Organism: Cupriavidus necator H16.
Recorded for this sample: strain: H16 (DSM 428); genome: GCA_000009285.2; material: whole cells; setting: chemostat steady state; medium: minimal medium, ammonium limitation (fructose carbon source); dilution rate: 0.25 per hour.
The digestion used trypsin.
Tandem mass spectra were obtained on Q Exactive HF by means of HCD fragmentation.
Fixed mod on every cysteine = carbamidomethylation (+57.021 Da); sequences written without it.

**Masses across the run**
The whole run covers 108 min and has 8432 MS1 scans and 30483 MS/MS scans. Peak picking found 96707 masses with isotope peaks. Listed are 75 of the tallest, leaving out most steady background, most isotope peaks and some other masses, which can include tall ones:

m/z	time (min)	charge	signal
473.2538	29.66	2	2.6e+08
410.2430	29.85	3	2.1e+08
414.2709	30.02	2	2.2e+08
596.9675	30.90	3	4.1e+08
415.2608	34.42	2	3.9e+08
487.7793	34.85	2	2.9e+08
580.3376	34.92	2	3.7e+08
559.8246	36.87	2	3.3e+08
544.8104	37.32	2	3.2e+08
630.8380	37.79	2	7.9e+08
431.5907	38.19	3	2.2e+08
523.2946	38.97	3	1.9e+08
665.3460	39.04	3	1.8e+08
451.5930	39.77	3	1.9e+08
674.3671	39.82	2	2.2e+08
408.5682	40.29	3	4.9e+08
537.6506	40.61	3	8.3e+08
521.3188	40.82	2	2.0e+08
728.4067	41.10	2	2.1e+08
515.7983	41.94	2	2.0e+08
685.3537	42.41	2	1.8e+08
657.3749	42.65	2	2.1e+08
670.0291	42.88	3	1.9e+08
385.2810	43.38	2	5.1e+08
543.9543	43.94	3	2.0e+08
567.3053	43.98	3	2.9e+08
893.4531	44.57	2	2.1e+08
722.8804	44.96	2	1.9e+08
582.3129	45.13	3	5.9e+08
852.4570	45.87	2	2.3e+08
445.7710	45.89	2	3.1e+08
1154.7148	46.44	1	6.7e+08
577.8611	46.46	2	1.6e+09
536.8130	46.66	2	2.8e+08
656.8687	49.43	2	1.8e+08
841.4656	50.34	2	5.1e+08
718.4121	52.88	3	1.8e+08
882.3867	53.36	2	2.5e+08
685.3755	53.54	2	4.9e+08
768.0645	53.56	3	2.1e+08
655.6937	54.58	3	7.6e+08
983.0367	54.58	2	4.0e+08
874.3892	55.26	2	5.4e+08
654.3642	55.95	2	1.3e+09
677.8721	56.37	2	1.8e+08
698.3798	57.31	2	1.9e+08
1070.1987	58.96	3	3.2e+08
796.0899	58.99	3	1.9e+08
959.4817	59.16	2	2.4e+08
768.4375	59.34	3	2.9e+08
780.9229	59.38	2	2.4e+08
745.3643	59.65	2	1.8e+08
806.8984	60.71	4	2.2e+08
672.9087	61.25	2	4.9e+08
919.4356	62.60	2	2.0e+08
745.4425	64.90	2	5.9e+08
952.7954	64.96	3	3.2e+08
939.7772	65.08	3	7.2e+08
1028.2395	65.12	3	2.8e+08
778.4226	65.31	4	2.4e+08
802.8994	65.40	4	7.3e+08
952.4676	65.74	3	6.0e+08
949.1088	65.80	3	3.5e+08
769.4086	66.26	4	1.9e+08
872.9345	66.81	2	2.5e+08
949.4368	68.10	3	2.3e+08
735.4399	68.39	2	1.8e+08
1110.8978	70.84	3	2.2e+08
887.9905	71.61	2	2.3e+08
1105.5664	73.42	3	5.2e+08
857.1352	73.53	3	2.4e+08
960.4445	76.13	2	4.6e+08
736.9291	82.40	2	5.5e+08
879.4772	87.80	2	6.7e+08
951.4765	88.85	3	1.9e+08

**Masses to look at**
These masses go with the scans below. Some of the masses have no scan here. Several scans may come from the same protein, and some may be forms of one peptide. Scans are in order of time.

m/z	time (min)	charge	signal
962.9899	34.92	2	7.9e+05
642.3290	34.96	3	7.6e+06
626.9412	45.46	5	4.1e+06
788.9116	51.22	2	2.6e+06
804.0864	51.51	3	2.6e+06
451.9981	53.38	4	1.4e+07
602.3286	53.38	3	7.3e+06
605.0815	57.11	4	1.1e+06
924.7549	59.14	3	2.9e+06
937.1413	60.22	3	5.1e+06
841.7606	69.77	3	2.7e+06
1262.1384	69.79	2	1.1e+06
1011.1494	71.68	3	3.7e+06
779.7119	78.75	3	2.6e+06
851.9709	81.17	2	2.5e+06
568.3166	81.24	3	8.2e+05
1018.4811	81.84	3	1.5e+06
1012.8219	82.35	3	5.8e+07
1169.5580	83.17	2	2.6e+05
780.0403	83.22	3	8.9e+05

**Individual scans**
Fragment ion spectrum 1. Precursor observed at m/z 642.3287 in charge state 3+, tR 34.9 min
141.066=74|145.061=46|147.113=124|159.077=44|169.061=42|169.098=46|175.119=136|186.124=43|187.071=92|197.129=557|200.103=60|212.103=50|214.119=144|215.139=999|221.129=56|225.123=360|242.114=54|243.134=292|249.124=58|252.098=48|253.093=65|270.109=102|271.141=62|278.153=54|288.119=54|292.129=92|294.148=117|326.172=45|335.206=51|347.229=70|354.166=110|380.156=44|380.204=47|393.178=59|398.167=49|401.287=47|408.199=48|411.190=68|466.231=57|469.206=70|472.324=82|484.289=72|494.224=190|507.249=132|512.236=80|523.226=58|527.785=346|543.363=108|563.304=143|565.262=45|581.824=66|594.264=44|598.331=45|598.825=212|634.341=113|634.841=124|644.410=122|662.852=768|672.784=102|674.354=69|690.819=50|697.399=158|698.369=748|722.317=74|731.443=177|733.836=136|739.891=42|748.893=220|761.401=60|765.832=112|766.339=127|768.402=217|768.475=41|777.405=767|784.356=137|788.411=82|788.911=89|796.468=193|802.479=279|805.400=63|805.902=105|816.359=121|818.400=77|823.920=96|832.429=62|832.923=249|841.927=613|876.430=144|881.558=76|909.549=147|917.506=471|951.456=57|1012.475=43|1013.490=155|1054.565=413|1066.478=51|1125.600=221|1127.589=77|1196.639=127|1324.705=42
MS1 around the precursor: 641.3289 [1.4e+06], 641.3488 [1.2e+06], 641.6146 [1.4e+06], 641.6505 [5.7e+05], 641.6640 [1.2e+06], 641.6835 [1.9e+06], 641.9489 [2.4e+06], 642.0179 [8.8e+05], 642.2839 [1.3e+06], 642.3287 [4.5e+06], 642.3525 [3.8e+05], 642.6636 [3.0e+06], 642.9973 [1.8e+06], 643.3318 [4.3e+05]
Leading candidate: ELEGTAGAAAHDASTAALIR (near certain, 99%)
Source protein: Glucose-6-phosphate isomerase (pgi, Q0K135)
Matched peaks: 141.066 -> internal GT-H2O, 159.077 -> internal GT, 169.061 -> internal EG-H2O, 175.119 -> y1, 187.071 -> internal EG, 200.103 -> internal AGA, 214.119 -> internal AAA, 215.139 -> a2, 225.123 -> b2-H2O, 243.134 -> b2, 253.093 -> internal HD, 270.109 -> internal EGT-H2O, 271.141 -> internal AGAA, 288.119 -> internal EGT, 354.166 -> b3-H2O, 401.287 -> y3, 411.190 -> b4-H2O, 472.324 -> y4, 512.236 -> b5-H2O, 527.785 -> y10^2, 543.363 -> y5, 563.304 -> y11^2, 598.825 -> y12^2, 634.341 -> y13^2, 634.841 -> y13^2 isotope, 644.410 -> y6, 662.852 -> y14^2, 698.369 -> y15^2, 731.443 -> y7, 739.891 -> y16-H2O^2, 748.893 -> y16^2, 768.402 -> y17-H2O^2, 777.405 -> y17^2, 802.479 -> y8, 832.923 -> y18-H2O^2, 841.927 -> y18^2, 917.506 -> y9, 1054.565 -> y10, 1125.600 -> y11, 1196.639 -> y12, 1324.705 -> y14
Looks chimeric with: SGFTSVM[Oxidation]MDGSLREDM[Oxidation]K/3 at m/z 641.61, with 145.061 -> b2, 147.113 -> y1, 292.129 -> b3, 294.148 -> y2, 393.178 -> b4, 951.456 -> y8, 1066.478 -> y9

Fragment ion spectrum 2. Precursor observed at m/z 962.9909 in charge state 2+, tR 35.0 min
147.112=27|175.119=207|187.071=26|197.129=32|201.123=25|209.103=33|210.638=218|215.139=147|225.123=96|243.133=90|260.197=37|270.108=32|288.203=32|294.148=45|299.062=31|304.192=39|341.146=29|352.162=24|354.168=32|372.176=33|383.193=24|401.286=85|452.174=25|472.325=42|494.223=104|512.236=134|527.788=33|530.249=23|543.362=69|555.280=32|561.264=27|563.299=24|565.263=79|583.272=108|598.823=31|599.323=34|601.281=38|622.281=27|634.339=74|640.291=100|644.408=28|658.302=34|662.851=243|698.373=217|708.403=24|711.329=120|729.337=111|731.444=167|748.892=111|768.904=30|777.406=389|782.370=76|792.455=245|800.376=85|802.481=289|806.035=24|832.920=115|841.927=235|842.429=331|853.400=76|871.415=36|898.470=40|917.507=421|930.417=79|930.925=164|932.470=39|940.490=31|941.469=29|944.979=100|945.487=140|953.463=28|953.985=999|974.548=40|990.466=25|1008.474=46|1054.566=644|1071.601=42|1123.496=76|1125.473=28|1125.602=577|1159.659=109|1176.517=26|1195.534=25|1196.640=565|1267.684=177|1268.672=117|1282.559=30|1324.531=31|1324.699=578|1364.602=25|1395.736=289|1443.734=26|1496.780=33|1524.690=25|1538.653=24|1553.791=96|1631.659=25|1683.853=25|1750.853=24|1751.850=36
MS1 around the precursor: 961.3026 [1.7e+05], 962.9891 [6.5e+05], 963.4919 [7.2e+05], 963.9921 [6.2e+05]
Same neutral mass as scan 1, in a different charge state and at about the same time. Shared peaks include that scan's y12^2, y13^2, y14, y14^2, y15^2, y16^2, y17^2 and y18^2.
Leading candidate: ELEGTAGAAAHDASTAALIR (near certain, 99%)
Source protein: Glucose-6-phosphate isomerase (pgi, Q0K135)
Matched peaks: 175.119 -> y1, 187.071 -> internal EG, 209.103 -> internal AH, 215.139 -> a2, 225.123 -> b2-H2O, 243.133 -> b2, 288.203 -> y2, 354.168 -> b3-H2O, 372.176 -> b3, 401.286 -> y3, 472.325 -> y4, 512.236 -> b5-H2O, 527.788 -> y10^2, 530.249 -> b5, 543.362 -> y5, 563.299 -> y11^2, 583.272 -> b6-H2O, 598.823 -> y12^2, 599.323 -> y12^2 isotope, 601.281 -> b6, 634.339 -> y13^2, 640.291 -> b7-H2O, 644.408 -> y6, 658.302 -> b7, 662.851 -> y14^2, 698.373 -> y15^2, 711.329 -> b8-H2O, 729.337 -> b8, 731.444 -> y7, 748.892 -> y16^2, 777.406 -> y17^2, 782.370 -> b9-H2O, 800.376 -> b9, 802.481 -> y8, 832.920 -> y18-H2O^2, 841.927 -> y18^2, 842.429 -> y18^2 isotope, 853.400 -> b10-H2O, 871.415 -> b10, 898.470 -> y19^2, 917.507 -> y9, 953.985 -> precursor-H2O^2, 990.466 -> b11-H2O, 1008.474 -> b11, 1054.566 -> y10, 1123.496 -> b12, 1125.602 -> y11, 1176.517 -> b13-H2O, 1196.640 -> y12, 1267.684 -> y13, 1324.699 -> y14, 1364.602 -> b15-H2O, 1395.736 -> y15, 1496.780 -> y16, 1524.690 -> b17, 1553.791 -> y17, 1750.853 -> b19, 1751.850 -> b19 isotope

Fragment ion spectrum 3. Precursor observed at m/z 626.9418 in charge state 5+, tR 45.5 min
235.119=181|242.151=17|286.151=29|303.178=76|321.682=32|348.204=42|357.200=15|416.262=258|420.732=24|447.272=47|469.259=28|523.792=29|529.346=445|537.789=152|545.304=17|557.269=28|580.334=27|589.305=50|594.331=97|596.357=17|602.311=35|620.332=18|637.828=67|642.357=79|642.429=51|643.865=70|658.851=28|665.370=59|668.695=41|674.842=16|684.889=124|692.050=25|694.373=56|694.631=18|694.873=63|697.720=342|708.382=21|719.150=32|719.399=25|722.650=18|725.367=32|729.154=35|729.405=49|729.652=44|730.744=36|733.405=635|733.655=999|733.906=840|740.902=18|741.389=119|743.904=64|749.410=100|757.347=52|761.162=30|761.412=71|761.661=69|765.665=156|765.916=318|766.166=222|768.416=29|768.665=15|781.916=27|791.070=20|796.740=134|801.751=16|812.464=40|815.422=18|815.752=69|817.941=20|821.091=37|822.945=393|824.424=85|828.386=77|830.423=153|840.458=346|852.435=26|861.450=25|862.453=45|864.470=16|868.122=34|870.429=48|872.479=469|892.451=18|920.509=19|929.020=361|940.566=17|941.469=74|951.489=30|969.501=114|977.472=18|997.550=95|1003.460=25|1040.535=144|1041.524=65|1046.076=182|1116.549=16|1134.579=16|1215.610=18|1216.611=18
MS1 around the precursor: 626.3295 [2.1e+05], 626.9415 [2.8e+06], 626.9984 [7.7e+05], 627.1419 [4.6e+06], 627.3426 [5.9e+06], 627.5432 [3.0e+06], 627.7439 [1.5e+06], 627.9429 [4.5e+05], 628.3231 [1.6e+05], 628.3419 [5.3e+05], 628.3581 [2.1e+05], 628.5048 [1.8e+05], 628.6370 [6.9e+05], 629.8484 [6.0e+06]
Leading candidate: AEGVRDEALVPHLVFEGNRPSNTLLLQR (near certain, 99%)
Source protein: Glucose-6-phosphate isomerase (pgi, Q0K135)
Matched peaks: 286.151 -> y2-NH3, 303.178 -> y2, 348.204 -> internal PHL, 416.262 -> y3, 447.272 -> internal LVPH, 529.346 -> y4, 637.828 -> b12^2, 642.429 -> y5, 665.370 -> y17^3, 684.889 -> y12^2, 694.373 -> b13^2, 694.873 -> b13^2 isotope, 697.720 -> y18^3, 730.744 -> y19^3, 740.902 -> y13-NH3^2, 743.904 -> b14^2, 749.410 -> y13^2, 757.347 -> b7, 796.740 -> b22^3, 822.945 -> y14^2, 828.386 -> b8, 830.423 -> b23^3, 868.122 -> b24^3, 872.479 -> y15^2, 920.509 -> y16-NH3^2, 929.020 -> y16^2, 941.469 -> b9, 997.550 -> y17^2, 1040.535 -> b10, 1046.076 -> y18^2

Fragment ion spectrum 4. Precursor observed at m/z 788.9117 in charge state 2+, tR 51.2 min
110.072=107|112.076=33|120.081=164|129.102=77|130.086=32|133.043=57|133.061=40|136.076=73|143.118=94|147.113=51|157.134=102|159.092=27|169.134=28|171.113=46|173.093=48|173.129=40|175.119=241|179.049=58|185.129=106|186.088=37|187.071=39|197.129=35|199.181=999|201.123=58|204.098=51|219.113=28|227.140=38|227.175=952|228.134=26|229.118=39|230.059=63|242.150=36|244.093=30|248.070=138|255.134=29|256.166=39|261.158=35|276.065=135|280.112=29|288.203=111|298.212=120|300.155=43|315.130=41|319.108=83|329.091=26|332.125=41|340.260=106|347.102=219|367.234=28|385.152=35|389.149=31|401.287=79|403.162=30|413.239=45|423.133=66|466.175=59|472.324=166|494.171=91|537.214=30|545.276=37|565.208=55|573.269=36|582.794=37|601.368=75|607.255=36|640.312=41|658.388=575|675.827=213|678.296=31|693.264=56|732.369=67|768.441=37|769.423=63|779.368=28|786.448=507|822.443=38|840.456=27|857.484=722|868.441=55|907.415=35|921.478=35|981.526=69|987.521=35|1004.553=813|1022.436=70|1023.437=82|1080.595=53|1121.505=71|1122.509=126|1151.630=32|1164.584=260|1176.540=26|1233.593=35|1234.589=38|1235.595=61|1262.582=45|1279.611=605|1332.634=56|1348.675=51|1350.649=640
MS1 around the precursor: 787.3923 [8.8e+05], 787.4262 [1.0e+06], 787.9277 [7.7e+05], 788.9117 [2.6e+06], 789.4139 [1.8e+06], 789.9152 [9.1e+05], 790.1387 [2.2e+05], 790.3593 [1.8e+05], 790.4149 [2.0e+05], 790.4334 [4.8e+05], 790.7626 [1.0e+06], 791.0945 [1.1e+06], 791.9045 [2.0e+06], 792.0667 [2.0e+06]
Leading candidate: LLAN[Deamidated]CFAQGEALLR (near certain, 99%)
Source protein: Glucose-6-phosphate isomerase (pgi, Q0K135)
Matched peaks: 120.081 -> Imm-F, 133.043 -> Imm-C(cam), 157.134 -> internal LA-CO, 175.119 -> y1, 185.129 -> internal LA, 186.088 -> internal QG, 187.071 -> internal AN[Deamidated], 199.181 -> a2, 219.113 -> internal FA, 227.175 -> b2, 248.070 -> internal N[Deamidated]C-CO, 276.065 -> internal N[Deamidated]C, 288.203 -> y2, 298.212 -> b3, 300.155 -> internal LAN[Deamidated], 315.130 -> internal QGE, 347.102 -> internal AN[Deamidated]C, 401.287 -> y3, 413.239 -> b4, 423.133 -> internal N[Deamidated]CF, 472.324 -> y4, 494.171 -> internal AN[Deamidated]CF, 545.276 -> a5, 573.269 -> b5, 582.794 -> y10^2, 601.368 -> y5, 640.312 -> y11^2, 658.388 -> y6, 675.827 -> y12^2, 732.369 -> y13^2, 768.441 -> y7-H2O, 769.423 -> y7-NH3, 786.448 -> y7, 840.456 -> y8-NH3, 857.484 -> y8, 987.521 -> y9-NH3, 1004.553 -> y9, 1164.584 -> y10, 1176.540 -> b11, 1262.582 -> y11-NH3, 1279.611 -> y11, 1332.634 -> y12-H2O, 1350.649 -> y12

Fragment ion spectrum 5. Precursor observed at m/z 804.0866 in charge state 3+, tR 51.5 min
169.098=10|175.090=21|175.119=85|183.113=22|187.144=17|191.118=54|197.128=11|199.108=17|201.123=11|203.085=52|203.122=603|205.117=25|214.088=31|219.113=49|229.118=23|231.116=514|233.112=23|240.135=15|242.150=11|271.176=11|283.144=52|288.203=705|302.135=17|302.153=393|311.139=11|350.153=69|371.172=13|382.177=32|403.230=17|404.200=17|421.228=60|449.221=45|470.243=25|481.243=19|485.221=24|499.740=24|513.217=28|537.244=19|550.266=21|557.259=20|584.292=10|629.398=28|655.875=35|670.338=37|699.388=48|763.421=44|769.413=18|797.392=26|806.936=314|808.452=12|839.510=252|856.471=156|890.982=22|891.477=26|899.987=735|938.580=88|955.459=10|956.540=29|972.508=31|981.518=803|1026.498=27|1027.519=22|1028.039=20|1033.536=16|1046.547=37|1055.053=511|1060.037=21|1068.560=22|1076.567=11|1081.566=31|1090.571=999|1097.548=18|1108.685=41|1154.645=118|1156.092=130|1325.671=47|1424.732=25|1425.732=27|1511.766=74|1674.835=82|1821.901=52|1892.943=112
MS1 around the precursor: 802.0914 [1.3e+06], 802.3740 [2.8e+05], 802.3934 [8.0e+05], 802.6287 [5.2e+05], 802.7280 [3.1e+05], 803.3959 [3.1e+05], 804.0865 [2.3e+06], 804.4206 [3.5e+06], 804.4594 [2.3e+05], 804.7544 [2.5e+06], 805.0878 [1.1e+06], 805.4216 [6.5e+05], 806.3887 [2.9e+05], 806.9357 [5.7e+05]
Leading candidate: VMAFYSVSQSRPTPTELIDLR (near certain, 99%)
Source protein: HD-GYP domain-containing protein (E6A55_09725, A0AAE5ZCQ0)
Matched peaks: 175.090 -> internal MA-CO, 175.119 -> y1, 191.118 -> internal AF-CO, 199.108 -> internal PT, 201.123 -> internal ID-CO, 203.085 -> internal MA, 203.122 -> a2, 219.113 -> internal AF, 229.118 -> internal ID, 231.116 -> b2, 271.176 -> y2-NH3, 283.144 -> internal FY-CO, 288.203 -> y2, 302.153 -> b3, 311.139 -> internal FY, 350.153 -> internal MAF, 382.177 -> internal AFY, 403.230 -> y3, 421.228 -> a4, 449.221 -> b4, 513.217 -> internal MAFY, 629.398 -> y5, 655.875 -> y11^2, 699.388 -> y12^2, 763.421 -> y13^2, 806.936 -> y14^2, 856.471 -> y15^2, 890.982 -> y16-H2O^2, 891.477 -> y16-NH3^2, 899.987 -> y16^2, 956.540 -> y8, 972.508 -> y17-H2O^2, 981.518 -> y17^2, 1046.547 -> y18-NH3^2, 1055.053 -> y18^2, 1081.566 -> y19-H2O^2, 1090.571 -> y19^2, 1154.645 -> y10, 1156.092 -> y20^2

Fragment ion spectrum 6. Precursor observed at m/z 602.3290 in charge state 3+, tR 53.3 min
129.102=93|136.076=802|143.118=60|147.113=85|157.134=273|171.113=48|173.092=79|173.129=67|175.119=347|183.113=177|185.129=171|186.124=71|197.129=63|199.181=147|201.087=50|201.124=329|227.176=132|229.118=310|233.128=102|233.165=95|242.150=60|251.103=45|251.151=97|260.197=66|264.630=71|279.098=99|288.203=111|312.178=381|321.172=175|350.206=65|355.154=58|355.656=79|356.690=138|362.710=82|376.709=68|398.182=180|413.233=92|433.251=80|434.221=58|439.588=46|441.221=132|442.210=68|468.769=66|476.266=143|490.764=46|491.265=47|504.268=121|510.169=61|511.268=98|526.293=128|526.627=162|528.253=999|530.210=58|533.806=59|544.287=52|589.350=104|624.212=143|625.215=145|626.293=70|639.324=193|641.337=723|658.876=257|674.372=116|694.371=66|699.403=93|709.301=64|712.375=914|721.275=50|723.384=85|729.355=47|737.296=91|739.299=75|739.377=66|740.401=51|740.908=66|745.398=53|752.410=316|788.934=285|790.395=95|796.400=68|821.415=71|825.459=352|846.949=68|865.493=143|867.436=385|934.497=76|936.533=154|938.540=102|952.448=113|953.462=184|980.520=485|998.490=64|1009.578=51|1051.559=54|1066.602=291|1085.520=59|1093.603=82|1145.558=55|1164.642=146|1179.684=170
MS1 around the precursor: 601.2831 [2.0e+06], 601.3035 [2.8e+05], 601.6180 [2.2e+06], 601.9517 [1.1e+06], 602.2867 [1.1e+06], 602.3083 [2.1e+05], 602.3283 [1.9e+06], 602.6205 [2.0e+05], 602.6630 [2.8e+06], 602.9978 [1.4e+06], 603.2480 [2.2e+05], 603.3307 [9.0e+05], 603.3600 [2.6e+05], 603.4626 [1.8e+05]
Leading candidate: LDPYHLGALLALSEHR (near certain, 99%)
Source protein: Glucose-6-phosphate isomerase (pgi, Q0K135)
Matched peaks: 136.076 -> Imm-Y, 143.118 -> internal LG-CO, 157.134 -> internal AL-CO, 171.113 -> internal LG, 175.119 -> y1, 185.129 -> internal AL, 199.181 -> internal LL-CO, 201.124 -> a2, 227.176 -> internal LL, 229.118 -> b2, 242.150 -> internal LGA, 251.151 -> internal HL, 264.630 -> y4^2, 312.178 -> y2, 321.172 -> y5^2, 356.690 -> y6^2, 398.182 -> internal PYH, 413.233 -> y7^2, 434.221 -> b8^2, 441.221 -> y3, 490.764 -> b9^2, 491.265 -> b9^2 isotope, 511.268 -> internal PYHL, 526.293 -> y14^3, 526.627 -> y14^3 isotope, 528.253 -> y4, 533.806 -> y10^2, 626.293 -> b5, 639.324 -> internal PYHLGA, 641.337 -> y5, 658.876 -> y12^2, 712.375 -> y6, 739.377 -> b6, 740.401 -> y13^2, 740.908 -> y13^2 isotope, 788.934 -> y14^2, 796.400 -> b7, 825.459 -> y7, 867.436 -> b8, 938.540 -> y8, 980.520 -> b9, 1009.578 -> y9, 1066.602 -> y10, 1093.603 -> b10, 1164.642 -> b11, 1179.684 -> y11

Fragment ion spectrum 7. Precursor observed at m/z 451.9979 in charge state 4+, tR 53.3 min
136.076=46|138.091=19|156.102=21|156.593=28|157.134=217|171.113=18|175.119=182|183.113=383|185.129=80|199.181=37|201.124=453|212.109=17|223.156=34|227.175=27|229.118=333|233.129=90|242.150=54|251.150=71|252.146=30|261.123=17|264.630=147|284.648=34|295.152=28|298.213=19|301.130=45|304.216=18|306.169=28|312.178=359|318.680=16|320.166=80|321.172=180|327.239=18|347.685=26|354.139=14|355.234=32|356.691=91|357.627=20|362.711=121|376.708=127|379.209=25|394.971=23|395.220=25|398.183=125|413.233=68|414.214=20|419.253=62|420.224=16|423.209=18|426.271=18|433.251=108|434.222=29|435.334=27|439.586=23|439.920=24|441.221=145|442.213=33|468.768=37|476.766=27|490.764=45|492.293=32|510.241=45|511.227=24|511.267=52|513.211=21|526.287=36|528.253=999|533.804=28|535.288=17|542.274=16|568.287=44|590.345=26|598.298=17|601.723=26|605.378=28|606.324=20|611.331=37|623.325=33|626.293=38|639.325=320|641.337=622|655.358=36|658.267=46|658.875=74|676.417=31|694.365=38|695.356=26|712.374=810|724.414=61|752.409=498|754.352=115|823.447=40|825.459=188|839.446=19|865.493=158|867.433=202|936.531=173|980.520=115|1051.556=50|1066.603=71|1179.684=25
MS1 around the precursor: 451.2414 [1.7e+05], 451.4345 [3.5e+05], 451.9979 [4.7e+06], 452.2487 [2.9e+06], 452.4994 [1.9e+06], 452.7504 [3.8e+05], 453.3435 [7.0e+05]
The same neutral mass as scan 6, at another charge and at about the same time. Recurring here: scan 6's y6^2, y7, y7^2, y10, y10^2, y11, y12^2 and y14^3.
Leading candidate: LDPYHLGALLALSEHR (near certain, 99%)
Source protein: Glucose-6-phosphate isomerase (pgi, Q0K135)
Matched peaks: 136.076 -> Imm-Y, 156.593 -> y2^2, 157.134 -> internal AL-CO, 171.113 -> internal LG, 175.119 -> y1, 185.129 -> internal AL, 199.181 -> internal LL-CO, 201.124 -> a2, 212.109 -> y3-H2O^2, 223.156 -> internal HL-CO, 227.175 -> internal LL, 229.118 -> b2, 233.129 -> internal PY-CO, 242.150 -> internal LGA, 251.150 -> internal HL, 261.123 -> internal PY, 264.630 -> y4^2, 295.152 -> y2-NH3, 298.213 -> internal ALL, 301.130 -> internal YH, 312.178 -> y2, 321.172 -> y5^2, 347.685 -> y6-H2O^2, 354.139 -> internal SEH, 355.234 -> internal LGAL, 356.691 -> y6^2, 379.209 -> internal HLGA, 394.971 -> y14^4, 395.220 -> y14^4 isotope, 398.183 -> internal PYH, 413.233 -> y7^2, 414.214 -> internal YHL, 423.209 -> y3-H2O, 434.222 -> b8^2, 439.586 -> y12^3, 439.920 -> y12^3 isotope, 441.221 -> y3, 490.764 -> b9^2, 510.241 -> y4-H2O, 511.227 -> y4-NH3, 511.267 -> internal PYHL, 513.211 -> internal DPYH, 526.287 -> y14^3, 528.253 -> y4, 533.804 -> y10^2, 568.287 -> internal PYHLG, 590.345 -> y11^2, 598.298 -> a5, 623.325 -> y5-H2O, 626.293 -> b5, 639.325 -> internal PYHLGA, 641.337 -> y5, 658.875 -> y12^2, 694.365 -> y6-H2O, 712.374 -> y6, 825.459 -> y7, 839.446 -> a8, 867.433 -> b8, 980.520 -> b9, 1066.603 -> y10, 1179.684 -> y11

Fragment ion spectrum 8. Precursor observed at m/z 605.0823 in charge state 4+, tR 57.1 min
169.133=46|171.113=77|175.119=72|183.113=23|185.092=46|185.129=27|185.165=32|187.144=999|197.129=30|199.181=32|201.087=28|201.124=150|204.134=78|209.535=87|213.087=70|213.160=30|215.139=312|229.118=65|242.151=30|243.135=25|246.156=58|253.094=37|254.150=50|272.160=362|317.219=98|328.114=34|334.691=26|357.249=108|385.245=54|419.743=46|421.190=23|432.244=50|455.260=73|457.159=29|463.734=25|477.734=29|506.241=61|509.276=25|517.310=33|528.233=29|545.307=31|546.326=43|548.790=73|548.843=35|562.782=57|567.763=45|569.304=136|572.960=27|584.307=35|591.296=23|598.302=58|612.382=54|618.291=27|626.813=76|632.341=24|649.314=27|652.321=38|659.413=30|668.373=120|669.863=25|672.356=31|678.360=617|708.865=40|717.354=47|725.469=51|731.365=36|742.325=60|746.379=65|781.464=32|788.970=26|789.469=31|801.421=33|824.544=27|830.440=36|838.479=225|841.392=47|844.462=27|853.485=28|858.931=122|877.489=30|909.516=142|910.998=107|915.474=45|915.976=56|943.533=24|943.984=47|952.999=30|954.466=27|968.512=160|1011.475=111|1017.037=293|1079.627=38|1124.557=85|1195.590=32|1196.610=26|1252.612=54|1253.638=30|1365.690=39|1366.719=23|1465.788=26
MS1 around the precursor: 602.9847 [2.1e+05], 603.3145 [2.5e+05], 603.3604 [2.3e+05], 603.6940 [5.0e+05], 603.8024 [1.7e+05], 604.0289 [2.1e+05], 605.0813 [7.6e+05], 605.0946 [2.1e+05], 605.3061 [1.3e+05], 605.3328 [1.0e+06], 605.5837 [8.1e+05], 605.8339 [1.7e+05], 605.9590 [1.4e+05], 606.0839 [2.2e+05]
Leading candidate: TLGLPDDEVRELGLAGLVHDIGK (near certain, 99%)
Source protein: HD-GYP domain-containing protein (E6A55_09725, A0AAE5ZCQ0)
Matched peaks: 171.113 -> internal LG, 185.092 -> internal PD-CO, 185.129 -> internal LA, 185.165 -> internal LV-CO, 187.144 -> a2, 197.129 -> b2-H2O, 201.124 -> internal EV-CO, 204.134 -> y2, 213.087 -> internal PD, 213.160 -> internal LV, 215.139 -> b2, 229.118 -> internal EV, 242.151 -> internal GLA, 243.135 -> internal EL, 253.094 -> internal HD, 254.150 -> b3-H2O, 272.160 -> b3, 317.219 -> y3, 328.114 -> internal PDD, 334.691 -> y6^2, 357.249 -> a4, 385.245 -> b4, 419.743 -> y8^2, 432.244 -> y4, 455.260 -> y9^2, 457.159 -> internal PDDE, 548.790 -> b10^2, 569.304 -> y5, 668.373 -> y6, 678.360 -> y19^3, 781.464 -> y7, 788.970 -> y15^2, 789.469 -> y15^2 isotope, 838.479 -> y8, 841.392 -> b8, 853.485 -> y16^2, 909.516 -> y9, 910.998 -> y17^2, 968.512 -> y18^2, 1017.037 -> y19^2, 1079.627 -> y11

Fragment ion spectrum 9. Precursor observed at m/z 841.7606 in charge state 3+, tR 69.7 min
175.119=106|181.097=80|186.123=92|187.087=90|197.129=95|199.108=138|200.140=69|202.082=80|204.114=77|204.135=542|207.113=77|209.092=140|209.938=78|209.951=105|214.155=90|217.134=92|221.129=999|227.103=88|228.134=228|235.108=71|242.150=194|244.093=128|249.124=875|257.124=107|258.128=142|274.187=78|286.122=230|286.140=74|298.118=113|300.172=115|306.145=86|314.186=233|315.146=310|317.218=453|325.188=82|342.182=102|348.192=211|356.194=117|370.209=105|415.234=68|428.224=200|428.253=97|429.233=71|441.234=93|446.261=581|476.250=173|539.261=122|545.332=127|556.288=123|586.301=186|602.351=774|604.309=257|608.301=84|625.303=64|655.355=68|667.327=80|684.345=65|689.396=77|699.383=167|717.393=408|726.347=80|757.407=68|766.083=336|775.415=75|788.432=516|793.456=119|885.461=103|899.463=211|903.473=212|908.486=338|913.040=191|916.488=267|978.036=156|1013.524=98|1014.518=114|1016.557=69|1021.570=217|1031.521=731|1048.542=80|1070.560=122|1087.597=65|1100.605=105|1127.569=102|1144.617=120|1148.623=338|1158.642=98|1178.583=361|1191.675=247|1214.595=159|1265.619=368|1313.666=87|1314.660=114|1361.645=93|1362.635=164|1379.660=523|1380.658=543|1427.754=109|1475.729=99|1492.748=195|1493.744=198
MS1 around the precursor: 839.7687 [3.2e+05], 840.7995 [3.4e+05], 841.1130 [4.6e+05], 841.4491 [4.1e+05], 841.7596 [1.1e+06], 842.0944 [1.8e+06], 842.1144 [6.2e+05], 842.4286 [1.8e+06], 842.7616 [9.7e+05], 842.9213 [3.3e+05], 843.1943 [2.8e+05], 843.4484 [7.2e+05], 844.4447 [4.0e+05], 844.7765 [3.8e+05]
Leading candidate: TFVQGALWQINSFDQWGVELGK (near certain, 99%)
Source protein: Glucose-6-phosphate isomerase (pgi, Q0K135)
Matched peaks: 186.123 -> y2-H2O, 200.140 -> internal VQ-CO, 202.082 -> internal NS, 204.135 -> y2, 207.113 -> internal SF-CO, 214.155 -> internal QI-CO, 221.129 -> a2, 228.134 -> internal VQ, 235.108 -> internal SF, 242.150 -> internal QI, 244.093 -> internal DQ, 249.124 -> b2, 257.124 -> internal QGA, 286.140 -> internal GVE, 300.172 -> internal LW, 315.146 -> internal WQ, 317.218 -> y3, 348.192 -> b3, 356.194 -> internal QIN, 370.209 -> internal QGAL, 428.253 -> y4-H2O, 429.233 -> y4-NH3, 446.261 -> y4, 476.250 -> b4, 545.332 -> y5, 586.301 -> b6-H2O, 602.351 -> y6, 604.309 -> b6, 689.396 -> a7, 699.383 -> b7-H2O, 717.393 -> b7, 788.432 -> y7, 885.461 -> b8-H2O, 899.463 -> y8-NH3, 903.473 -> b8, 916.488 -> y8, 1013.524 -> b9-H2O, 1144.617 -> b10, 1178.583 -> y10, 1265.619 -> y11, 1361.645 -> y12-H2O, 1362.635 -> y12-NH3, 1379.660 -> y12, 1380.658 -> y12 isotope, 1475.729 -> b13-NH3, 1492.748 -> b13, 1493.744 -> b13 isotope

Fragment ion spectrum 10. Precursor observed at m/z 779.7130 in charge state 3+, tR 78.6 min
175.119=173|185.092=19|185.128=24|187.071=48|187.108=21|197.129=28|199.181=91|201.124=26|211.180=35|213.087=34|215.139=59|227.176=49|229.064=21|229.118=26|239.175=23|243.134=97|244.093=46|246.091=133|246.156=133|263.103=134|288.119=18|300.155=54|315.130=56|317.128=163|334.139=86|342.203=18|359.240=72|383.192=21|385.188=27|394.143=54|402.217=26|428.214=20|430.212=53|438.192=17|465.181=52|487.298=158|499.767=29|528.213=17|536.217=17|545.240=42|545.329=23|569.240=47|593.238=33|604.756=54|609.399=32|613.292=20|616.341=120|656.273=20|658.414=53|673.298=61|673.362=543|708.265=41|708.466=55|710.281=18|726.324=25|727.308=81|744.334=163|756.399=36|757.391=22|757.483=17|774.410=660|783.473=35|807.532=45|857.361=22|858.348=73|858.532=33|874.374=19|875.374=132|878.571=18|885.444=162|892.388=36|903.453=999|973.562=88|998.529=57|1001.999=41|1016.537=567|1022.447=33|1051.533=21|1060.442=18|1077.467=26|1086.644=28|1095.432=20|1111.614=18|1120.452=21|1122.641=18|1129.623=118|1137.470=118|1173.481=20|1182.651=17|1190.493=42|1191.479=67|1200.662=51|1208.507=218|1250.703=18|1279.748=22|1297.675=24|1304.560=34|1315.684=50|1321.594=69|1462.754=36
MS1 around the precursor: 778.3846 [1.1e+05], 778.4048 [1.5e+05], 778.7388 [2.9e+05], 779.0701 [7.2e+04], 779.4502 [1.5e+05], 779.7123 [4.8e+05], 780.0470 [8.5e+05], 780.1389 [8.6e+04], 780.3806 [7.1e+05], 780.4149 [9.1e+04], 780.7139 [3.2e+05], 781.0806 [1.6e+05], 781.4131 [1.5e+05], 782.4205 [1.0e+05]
Leading candidate: MNALDQAMFDALIETGEQLAR (near certain, 99%)
Source protein: Enoyl-CoA hydratase (H16_A3594, Q0K5R9)
Matched peaks: 175.119 -> y1, 185.128 -> internal AL, 187.071 -> internal DA, 199.181 -> internal LI-CO, 201.124 -> internal LD-CO, 215.139 -> internal IE-CO, 227.176 -> internal LI, 229.064 -> b2-NH3, 229.118 -> internal LD, 243.134 -> internal IE, 244.093 -> internal DQ, 246.091 -> b2, 246.156 -> y2, 263.103 -> internal FD, 288.119 -> internal ETG, 300.155 -> internal ALD, 315.130 -> internal DQA, 317.128 -> b3, 334.139 -> internal FDA, 359.240 -> y3, 394.143 -> internal MFD, 402.217 -> a4, 428.214 -> internal ALDQ, 430.212 -> b4, 465.181 -> internal AMFD, 487.298 -> y4, 499.767 -> y9-H2O^2, 528.213 -> b5-NH3, 545.240 -> b5, 616.341 -> y5, 656.273 -> b6-NH3, 673.298 -> b6, 673.362 -> y6, 726.324 -> b7-H2O, 727.308 -> b7-NH3, 744.334 -> b7, 756.399 -> y7-H2O, 757.391 -> y7-NH3, 774.410 -> y7, 857.361 -> b8-H2O, 858.348 -> b8-NH3, 875.374 -> b8, 885.444 -> y8-H2O, 903.453 -> y8, 998.529 -> y9-H2O, 1001.999 -> y18-H2O^2, 1016.537 -> y9, 1022.447 -> b9, 1111.614 -> y10-H2O, 1120.452 -> b10-NH3, 1129.623 -> y10, 1137.470 -> b10, 1182.651 -> y11-H2O, 1190.493 -> b11-H2O, 1191.479 -> b11-NH3, 1200.662 -> y11, 1208.507 -> b11, 1297.675 -> y12-H2O, 1304.560 -> b12-NH3, 1315.684 -> y12, 1321.594 -> b12, 1462.754 -> y13

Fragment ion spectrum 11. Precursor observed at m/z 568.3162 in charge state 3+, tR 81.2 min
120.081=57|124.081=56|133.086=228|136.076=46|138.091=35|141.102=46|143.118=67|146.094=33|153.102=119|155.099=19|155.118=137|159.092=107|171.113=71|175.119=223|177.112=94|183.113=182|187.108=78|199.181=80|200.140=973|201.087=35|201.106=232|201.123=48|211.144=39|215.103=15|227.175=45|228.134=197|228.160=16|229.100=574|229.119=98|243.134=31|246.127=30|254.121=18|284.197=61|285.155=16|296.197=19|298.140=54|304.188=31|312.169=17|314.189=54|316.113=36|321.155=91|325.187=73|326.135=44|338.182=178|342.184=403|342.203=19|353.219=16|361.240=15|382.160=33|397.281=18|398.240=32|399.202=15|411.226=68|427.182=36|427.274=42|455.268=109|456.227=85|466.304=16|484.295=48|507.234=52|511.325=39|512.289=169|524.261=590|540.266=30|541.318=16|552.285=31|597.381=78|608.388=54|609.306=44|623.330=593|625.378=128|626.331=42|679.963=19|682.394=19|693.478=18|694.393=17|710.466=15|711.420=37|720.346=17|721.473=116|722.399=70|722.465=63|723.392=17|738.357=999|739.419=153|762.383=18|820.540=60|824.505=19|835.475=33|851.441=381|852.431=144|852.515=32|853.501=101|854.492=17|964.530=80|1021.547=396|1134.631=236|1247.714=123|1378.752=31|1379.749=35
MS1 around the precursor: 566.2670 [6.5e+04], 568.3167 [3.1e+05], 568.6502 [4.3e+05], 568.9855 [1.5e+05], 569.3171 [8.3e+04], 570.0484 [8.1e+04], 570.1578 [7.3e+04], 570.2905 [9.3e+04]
Leading candidate: NLPMILGLLDVWYR (near certain, 99%)
Source protein: Glucose-6-phosphate isomerase (pgi, Q0K135)
Matched peaks: 136.076 -> Imm-Y, 143.118 -> internal LG-CO, 159.092 -> Imm-W, 171.113 -> internal LG, 175.119 -> y1, 187.108 -> internal DV-CO, 199.181 -> internal IL-CO, 200.140 -> a2, 201.106 -> internal PM-CO, 201.123 -> internal LD-CO, 211.144 -> internal LP, 215.103 -> internal DV, 227.175 -> internal IL, 228.134 -> b2, 229.100 -> internal PM, 229.119 -> internal LD, 254.121 -> y3-NH3^2, 284.197 -> internal ILG, 312.169 -> y4^2, 321.155 -> y2-NH3, 325.187 -> b3, 338.182 -> y2, 342.184 -> internal LPM, 342.203 -> internal LLD, 397.281 -> internal ILGL, 455.268 -> internal LPMI, 456.227 -> b4, 507.234 -> y3-NH3, 512.289 -> internal PMILG, 524.261 -> y3, 552.285 -> b5-NH3, 623.330 -> y4, 625.378 -> internal PMILGL, 682.394 -> b6, 711.420 -> a7, 720.346 -> y5-H2O, 738.357 -> y5, 739.419 -> b7, 835.475 -> b8-NH3, 851.441 -> y6, 964.530 -> y7, 1021.547 -> y8, 1134.631 -> y9, 1247.714 -> y10, 1378.752 -> y11, 1379.749 -> y11 isotope

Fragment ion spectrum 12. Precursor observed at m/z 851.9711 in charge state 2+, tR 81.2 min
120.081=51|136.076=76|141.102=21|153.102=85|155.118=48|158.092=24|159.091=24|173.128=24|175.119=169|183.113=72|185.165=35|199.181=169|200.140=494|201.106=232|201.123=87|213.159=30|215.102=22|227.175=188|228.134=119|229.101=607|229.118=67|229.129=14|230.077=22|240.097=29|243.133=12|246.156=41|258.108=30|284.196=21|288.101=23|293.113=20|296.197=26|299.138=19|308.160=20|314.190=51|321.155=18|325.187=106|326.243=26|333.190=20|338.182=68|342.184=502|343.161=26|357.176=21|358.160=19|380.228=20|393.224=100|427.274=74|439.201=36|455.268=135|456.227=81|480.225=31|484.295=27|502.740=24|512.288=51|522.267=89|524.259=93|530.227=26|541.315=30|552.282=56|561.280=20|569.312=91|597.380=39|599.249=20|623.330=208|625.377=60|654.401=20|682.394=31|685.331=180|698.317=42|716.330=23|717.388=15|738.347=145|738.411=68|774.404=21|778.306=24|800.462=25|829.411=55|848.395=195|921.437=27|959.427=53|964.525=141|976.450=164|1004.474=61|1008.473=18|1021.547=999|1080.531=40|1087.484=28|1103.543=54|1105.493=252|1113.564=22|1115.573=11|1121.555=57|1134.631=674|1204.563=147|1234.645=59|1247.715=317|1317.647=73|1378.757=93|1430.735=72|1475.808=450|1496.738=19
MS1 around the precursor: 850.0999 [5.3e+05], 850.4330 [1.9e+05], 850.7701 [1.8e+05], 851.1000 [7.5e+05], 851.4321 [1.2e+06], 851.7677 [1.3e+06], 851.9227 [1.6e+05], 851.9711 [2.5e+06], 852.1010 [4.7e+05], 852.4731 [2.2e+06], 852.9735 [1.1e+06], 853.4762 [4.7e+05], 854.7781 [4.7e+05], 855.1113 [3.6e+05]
The same neutral mass as scan 11, at another charge and at about the same time. Recurring here: that scan's y2, y3, y4, y7, y8, y9, y10 and y11.
Leading candidate: NLPMILGLLDVWYR (near certain, 99%)
Source protein: Glucose-6-phosphate isomerase (pgi, Q0K135)
Matched peaks: 136.076 -> Imm-Y, 158.092 -> y1-NH3, 159.091 -> Imm-W, 175.119 -> y1, 199.181 -> internal IL-CO, 200.140 -> a2, 201.106 -> internal PM-CO, 201.123 -> internal LD-CO, 215.102 -> internal DV, 227.175 -> internal IL, 228.134 -> b2, 229.101 -> internal PM, 229.118 -> internal LD, 284.196 -> internal ILG, 308.160 -> b3-NH3, 321.155 -> y2-NH3, 325.187 -> b3, 338.182 -> y2, 342.184 -> internal LPM, 439.201 -> b4-NH3, 455.268 -> internal LPMI, 456.227 -> b4, 512.288 -> internal PMILG, 524.259 -> y3, 541.315 -> a5, 552.282 -> b5-NH3, 569.312 -> b5, 623.330 -> y4, 625.377 -> internal PMILGL, 654.401 -> a6, 682.394 -> b6, 738.411 -> y12^2, 964.525 -> y7, 1021.547 -> y8, 1134.631 -> y9, 1247.715 -> y10, 1378.757 -> y11, 1475.808 -> y12

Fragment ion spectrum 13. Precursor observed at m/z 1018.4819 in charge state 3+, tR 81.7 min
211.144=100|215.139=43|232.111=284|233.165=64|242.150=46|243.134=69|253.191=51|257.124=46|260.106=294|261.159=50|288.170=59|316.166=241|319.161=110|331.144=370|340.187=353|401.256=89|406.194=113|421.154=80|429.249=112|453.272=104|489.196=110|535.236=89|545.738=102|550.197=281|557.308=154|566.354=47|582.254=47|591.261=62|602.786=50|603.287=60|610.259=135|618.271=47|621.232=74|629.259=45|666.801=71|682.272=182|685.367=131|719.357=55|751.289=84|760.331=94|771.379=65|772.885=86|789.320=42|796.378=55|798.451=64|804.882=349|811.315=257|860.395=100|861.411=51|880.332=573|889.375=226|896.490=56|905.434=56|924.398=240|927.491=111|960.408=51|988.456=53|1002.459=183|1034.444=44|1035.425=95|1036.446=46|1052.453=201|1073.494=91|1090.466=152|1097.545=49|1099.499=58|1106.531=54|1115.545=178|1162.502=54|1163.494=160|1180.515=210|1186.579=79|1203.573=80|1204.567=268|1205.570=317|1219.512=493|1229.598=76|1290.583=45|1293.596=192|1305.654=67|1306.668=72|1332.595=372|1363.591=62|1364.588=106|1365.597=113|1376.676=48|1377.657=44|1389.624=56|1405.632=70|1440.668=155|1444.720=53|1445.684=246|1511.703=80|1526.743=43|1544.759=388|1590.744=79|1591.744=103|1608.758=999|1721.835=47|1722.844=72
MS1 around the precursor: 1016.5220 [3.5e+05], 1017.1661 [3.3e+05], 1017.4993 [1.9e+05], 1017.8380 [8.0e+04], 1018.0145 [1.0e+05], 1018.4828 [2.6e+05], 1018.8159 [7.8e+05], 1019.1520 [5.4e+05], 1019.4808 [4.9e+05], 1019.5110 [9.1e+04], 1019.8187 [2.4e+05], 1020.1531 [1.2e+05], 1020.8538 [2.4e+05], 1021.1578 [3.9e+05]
Leading candidate: CVAPYCEPLELLPAFLQQLEM[Oxidation]ESN[Deamidated]GK (very likely, 95%)
Source protein: Glucose-6-phosphate isomerase (pgi, Q0K135)
Matched peaks: 211.144 -> internal PL, 215.139 -> internal LE-CO, 232.111 -> a2, 233.165 -> internal FL-CO, 242.150 -> internal LQ, 243.134 -> internal LE, 257.124 -> internal QQ, 260.106 -> b2, 261.159 -> internal FL, 316.166 -> internal PAF, 319.161 -> y3, 331.144 -> b3, 340.187 -> internal EPL, 406.194 -> y4, 421.154 -> internal PYC, 429.249 -> internal LPAF, 453.272 -> internal PLEL, 535.236 -> y5, 550.197 -> internal PYCE, 557.308 -> internal PAFLQ, 566.354 -> internal PLELL, 591.261 -> b5, 618.271 -> y6-CH4SO, 682.272 -> y6, 685.367 -> internal PAFLQQ, 751.289 -> b6, 760.331 -> internal PYCEPL, 772.885 -> y14-CH4SO^2, 804.882 -> y14^2, 811.315 -> y7, 860.395 -> y8-CH4SO, 880.332 -> b7, 924.398 -> y8, 988.456 -> y9-CH4SO, 1034.444 -> y9-H2O, 1035.425 -> y9-NH3, 1052.453 -> y9, 1090.466 -> b9, 1162.502 -> y10-H2O, 1163.494 -> y10-NH3, 1180.515 -> y10, 1219.512 -> b10, 1229.598 -> y11-CH4SO, 1293.596 -> y11, 1332.595 -> b11, 1376.676 -> y12-CH4SO, 1440.668 -> y12, 1445.684 -> b12, 1511.703 -> y13, 1544.759 -> y14-CH4SO, 1590.744 -> y14-H2O, 1591.744 -> y14-NH3, 1608.758 -> y14, 1721.835 -> y15, 1722.844 -> y15 isotope

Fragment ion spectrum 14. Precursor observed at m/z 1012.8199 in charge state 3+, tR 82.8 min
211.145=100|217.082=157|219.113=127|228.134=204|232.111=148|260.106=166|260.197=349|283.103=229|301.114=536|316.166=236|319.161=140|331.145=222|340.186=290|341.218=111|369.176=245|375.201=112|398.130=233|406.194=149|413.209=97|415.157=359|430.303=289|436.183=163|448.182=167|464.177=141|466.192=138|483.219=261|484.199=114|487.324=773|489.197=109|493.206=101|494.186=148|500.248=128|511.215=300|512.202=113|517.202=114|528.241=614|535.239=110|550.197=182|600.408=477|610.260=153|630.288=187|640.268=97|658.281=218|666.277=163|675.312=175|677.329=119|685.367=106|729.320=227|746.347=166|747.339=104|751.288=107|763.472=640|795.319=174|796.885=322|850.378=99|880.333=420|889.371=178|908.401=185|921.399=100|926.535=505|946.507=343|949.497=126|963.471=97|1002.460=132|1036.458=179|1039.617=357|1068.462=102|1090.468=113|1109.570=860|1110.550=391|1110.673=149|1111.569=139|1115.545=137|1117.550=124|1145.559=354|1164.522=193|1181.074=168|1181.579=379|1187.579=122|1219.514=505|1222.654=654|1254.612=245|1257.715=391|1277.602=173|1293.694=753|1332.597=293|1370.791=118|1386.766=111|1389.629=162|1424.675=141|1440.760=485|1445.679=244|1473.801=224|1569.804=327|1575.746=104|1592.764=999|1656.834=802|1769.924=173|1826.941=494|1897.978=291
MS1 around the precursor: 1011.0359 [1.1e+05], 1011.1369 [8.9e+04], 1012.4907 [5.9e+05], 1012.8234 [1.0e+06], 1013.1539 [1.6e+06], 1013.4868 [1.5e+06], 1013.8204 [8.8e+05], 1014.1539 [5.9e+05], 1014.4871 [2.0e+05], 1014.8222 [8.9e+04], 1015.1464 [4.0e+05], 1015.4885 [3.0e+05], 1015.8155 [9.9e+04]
Relative to scan 13, the neutral mass is about 16.99 Da lighter. Shared peaks include scan 13's b2, b3, b6, b7, b9, b10, b11 and b12.
Leading candidate: CVAPYCEPLELLPAFLQQLEMESNGK (toss-up, 55%)
Source protein: Glucose-6-phosphate isomerase (pgi, Q0K135), if the peptide is right
Matched peaks: 232.111 -> a2, 260.106 -> b2, 331.145 -> b3, 751.288 -> b6, 880.333 -> b7, 1090.468 -> b9, 1219.514 -> b10, 1332.597 -> b11, 1445.679 -> b12

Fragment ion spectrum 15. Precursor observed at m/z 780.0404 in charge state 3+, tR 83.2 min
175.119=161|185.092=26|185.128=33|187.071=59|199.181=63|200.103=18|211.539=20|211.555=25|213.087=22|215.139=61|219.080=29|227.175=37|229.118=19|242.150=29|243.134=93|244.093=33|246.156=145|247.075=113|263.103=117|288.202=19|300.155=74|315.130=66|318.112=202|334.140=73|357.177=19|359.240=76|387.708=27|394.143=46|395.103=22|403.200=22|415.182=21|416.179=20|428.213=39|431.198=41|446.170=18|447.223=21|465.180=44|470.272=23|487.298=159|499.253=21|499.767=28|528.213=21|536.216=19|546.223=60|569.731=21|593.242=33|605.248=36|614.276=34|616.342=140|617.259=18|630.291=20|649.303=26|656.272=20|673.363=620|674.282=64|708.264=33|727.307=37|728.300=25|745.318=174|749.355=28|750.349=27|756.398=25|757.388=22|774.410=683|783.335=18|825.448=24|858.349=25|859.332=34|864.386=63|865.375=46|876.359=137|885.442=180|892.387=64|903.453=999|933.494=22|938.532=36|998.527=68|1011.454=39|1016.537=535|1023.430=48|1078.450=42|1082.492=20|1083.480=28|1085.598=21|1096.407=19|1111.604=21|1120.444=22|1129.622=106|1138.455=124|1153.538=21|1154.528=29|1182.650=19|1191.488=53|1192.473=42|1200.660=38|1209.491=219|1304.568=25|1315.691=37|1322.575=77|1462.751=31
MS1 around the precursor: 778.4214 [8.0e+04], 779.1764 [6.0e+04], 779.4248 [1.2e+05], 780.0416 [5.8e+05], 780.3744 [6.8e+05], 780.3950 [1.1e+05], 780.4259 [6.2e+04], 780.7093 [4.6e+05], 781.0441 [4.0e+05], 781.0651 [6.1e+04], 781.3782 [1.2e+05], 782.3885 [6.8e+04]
Against scan 10, this peptide measures about 0.98 Da heavier. Recurring here: scan 10's y6, y7, y8, y9, y10, y11, y12 and y13. Shifted by that mass: that scan's b2 to 247.075, b3 to 318.112, b4 to 431.198, b5 to 546.223, b6 to 674.282.
Leading candidate: MN[Deamidated]ALDQAMFDALIETGEQLAR (very likely, 95%)
Source protein: Enoyl-CoA hydratase (H16_A3594, Q0K5R9)
Matched peaks: 175.119 -> y1, 185.128 -> internal AL, 187.071 -> internal N[Deamidated]A, 199.181 -> internal LI-CO, 200.103 -> internal QA, 215.139 -> internal IE-CO, 219.080 -> a2, 227.175 -> internal LI, 229.118 -> internal LD, 242.150 -> internal QL, 243.134 -> internal IE, 244.093 -> internal DQ, 246.156 -> y2, 247.075 -> b2, 263.103 -> internal FD, 300.155 -> internal N[Deamidated]AL, 315.130 -> internal DQA, 318.112 -> b3, 334.140 -> internal FDA, 357.177 -> internal LDQ, 359.240 -> y3, 387.708 -> y7^2, 394.143 -> internal MFD, 403.200 -> a4, 415.182 -> internal N[Deamidated]ALD, 416.179 -> internal TGEQ, 428.213 -> internal ALDQ, 431.198 -> b4, 446.170 -> internal DQAM, 447.223 -> internal FDAL, 465.180 -> internal AMFD, 470.272 -> y4-NH3, 487.298 -> y4, 499.767 -> y9-H2O^2, 528.213 -> b5-H2O, 546.223 -> b5, 616.342 -> y5, 656.272 -> b6-H2O, 673.363 -> y6, 674.282 -> b6, 727.307 -> b7-H2O, 745.318 -> b7, 756.398 -> y7-H2O, 757.388 -> y7-NH3, 774.410 -> y7, 858.349 -> b8-H2O, 859.332 -> b8-NH3, 876.359 -> b8, 885.442 -> y8-H2O, 903.453 -> y8, 998.527 -> y9-H2O, 1016.537 -> y9, 1023.430 -> b9, 1111.604 -> y10-H2O, 1120.444 -> b10-H2O, 1129.622 -> y10, 1138.455 -> b10, 1182.650 -> y11-H2O, 1191.488 -> b11-H2O, 1192.473 -> b11-NH3, 1200.660 -> y11, 1209.491 -> b11, 1304.568 -> b12-H2O, 1315.691 -> y12, 1322.575 -> b12, 1462.751 -> y13

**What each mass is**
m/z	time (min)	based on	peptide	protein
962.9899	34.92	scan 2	ELEGTAGAAAHDASTAALIR	pgi
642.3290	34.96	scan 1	ELEGTAGAAAHDASTAALIR	pgi
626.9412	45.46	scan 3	AEGVRDEALVPHLVFEGNRPSNTLLLQR	pgi
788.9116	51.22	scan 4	LLAN[Deamidated]CFAQGEALLR	pgi
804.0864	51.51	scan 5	VMAFYSVSQSRPTPTELIDLR	HD-GYP domain-containing protein (A0AAE5ZCQ0)
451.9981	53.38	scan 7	LDPYHLGALLALSEHR	pgi
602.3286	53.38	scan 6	LDPYHLGALLALSEHR	pgi
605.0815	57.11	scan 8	TLGLPDDEVRELGLAGLVHDIGK	HD-GYP domain-containing protein (A0AAE5ZCQ0)
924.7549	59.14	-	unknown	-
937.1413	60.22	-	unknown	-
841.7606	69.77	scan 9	TFVQGALWQINSFDQWGVELGK	pgi
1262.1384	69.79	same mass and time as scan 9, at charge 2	TFVQGALWQINSFDQWGVELGK	pgi
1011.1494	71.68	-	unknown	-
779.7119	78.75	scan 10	MNALDQAMFDALIETGEQLAR	Enoyl-CoA hydratase (Q0K5R9)
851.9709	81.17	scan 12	NLPMILGLLDVWYR	pgi
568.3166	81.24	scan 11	NLPMILGLLDVWYR	pgi
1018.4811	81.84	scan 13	CVAPYCEPLELLPAFLQQLEM[Oxidation]ESN[Deamidated]GK	pgi
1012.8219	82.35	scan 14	CVAPYCEPLELLPAFLQQLEMESNGK (uncertain)	pgi, if the peptide is right
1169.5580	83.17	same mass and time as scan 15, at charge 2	MN[Deamidated]ALDQAMFDALIETGEQLAR	Enoyl-CoA hydratase (Q0K5R9)
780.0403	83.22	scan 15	MN[Deamidated]ALDQAMFDALIETGEQLAR	Enoyl-CoA hydratase (Q0K5R9)

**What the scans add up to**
- Scans 1, 2, 3, 4, 6, 7, 9, 11, 12 and 13: 7 peptides of Glucose-6-phosphate isomerase (pgi, Q0K135). These scans cover residues 310-323, 332-357, 418-431, 440-505 and 514-533 of its 544 residues. Scan 14 may belong here too.
- Scans 5 and 8: 2 peptides of HD-GYP domain-containing protein (E6A55_09725, A0AAE5ZCQ0). These scans cover residues 178-200 and 355-375 of its 405 residues.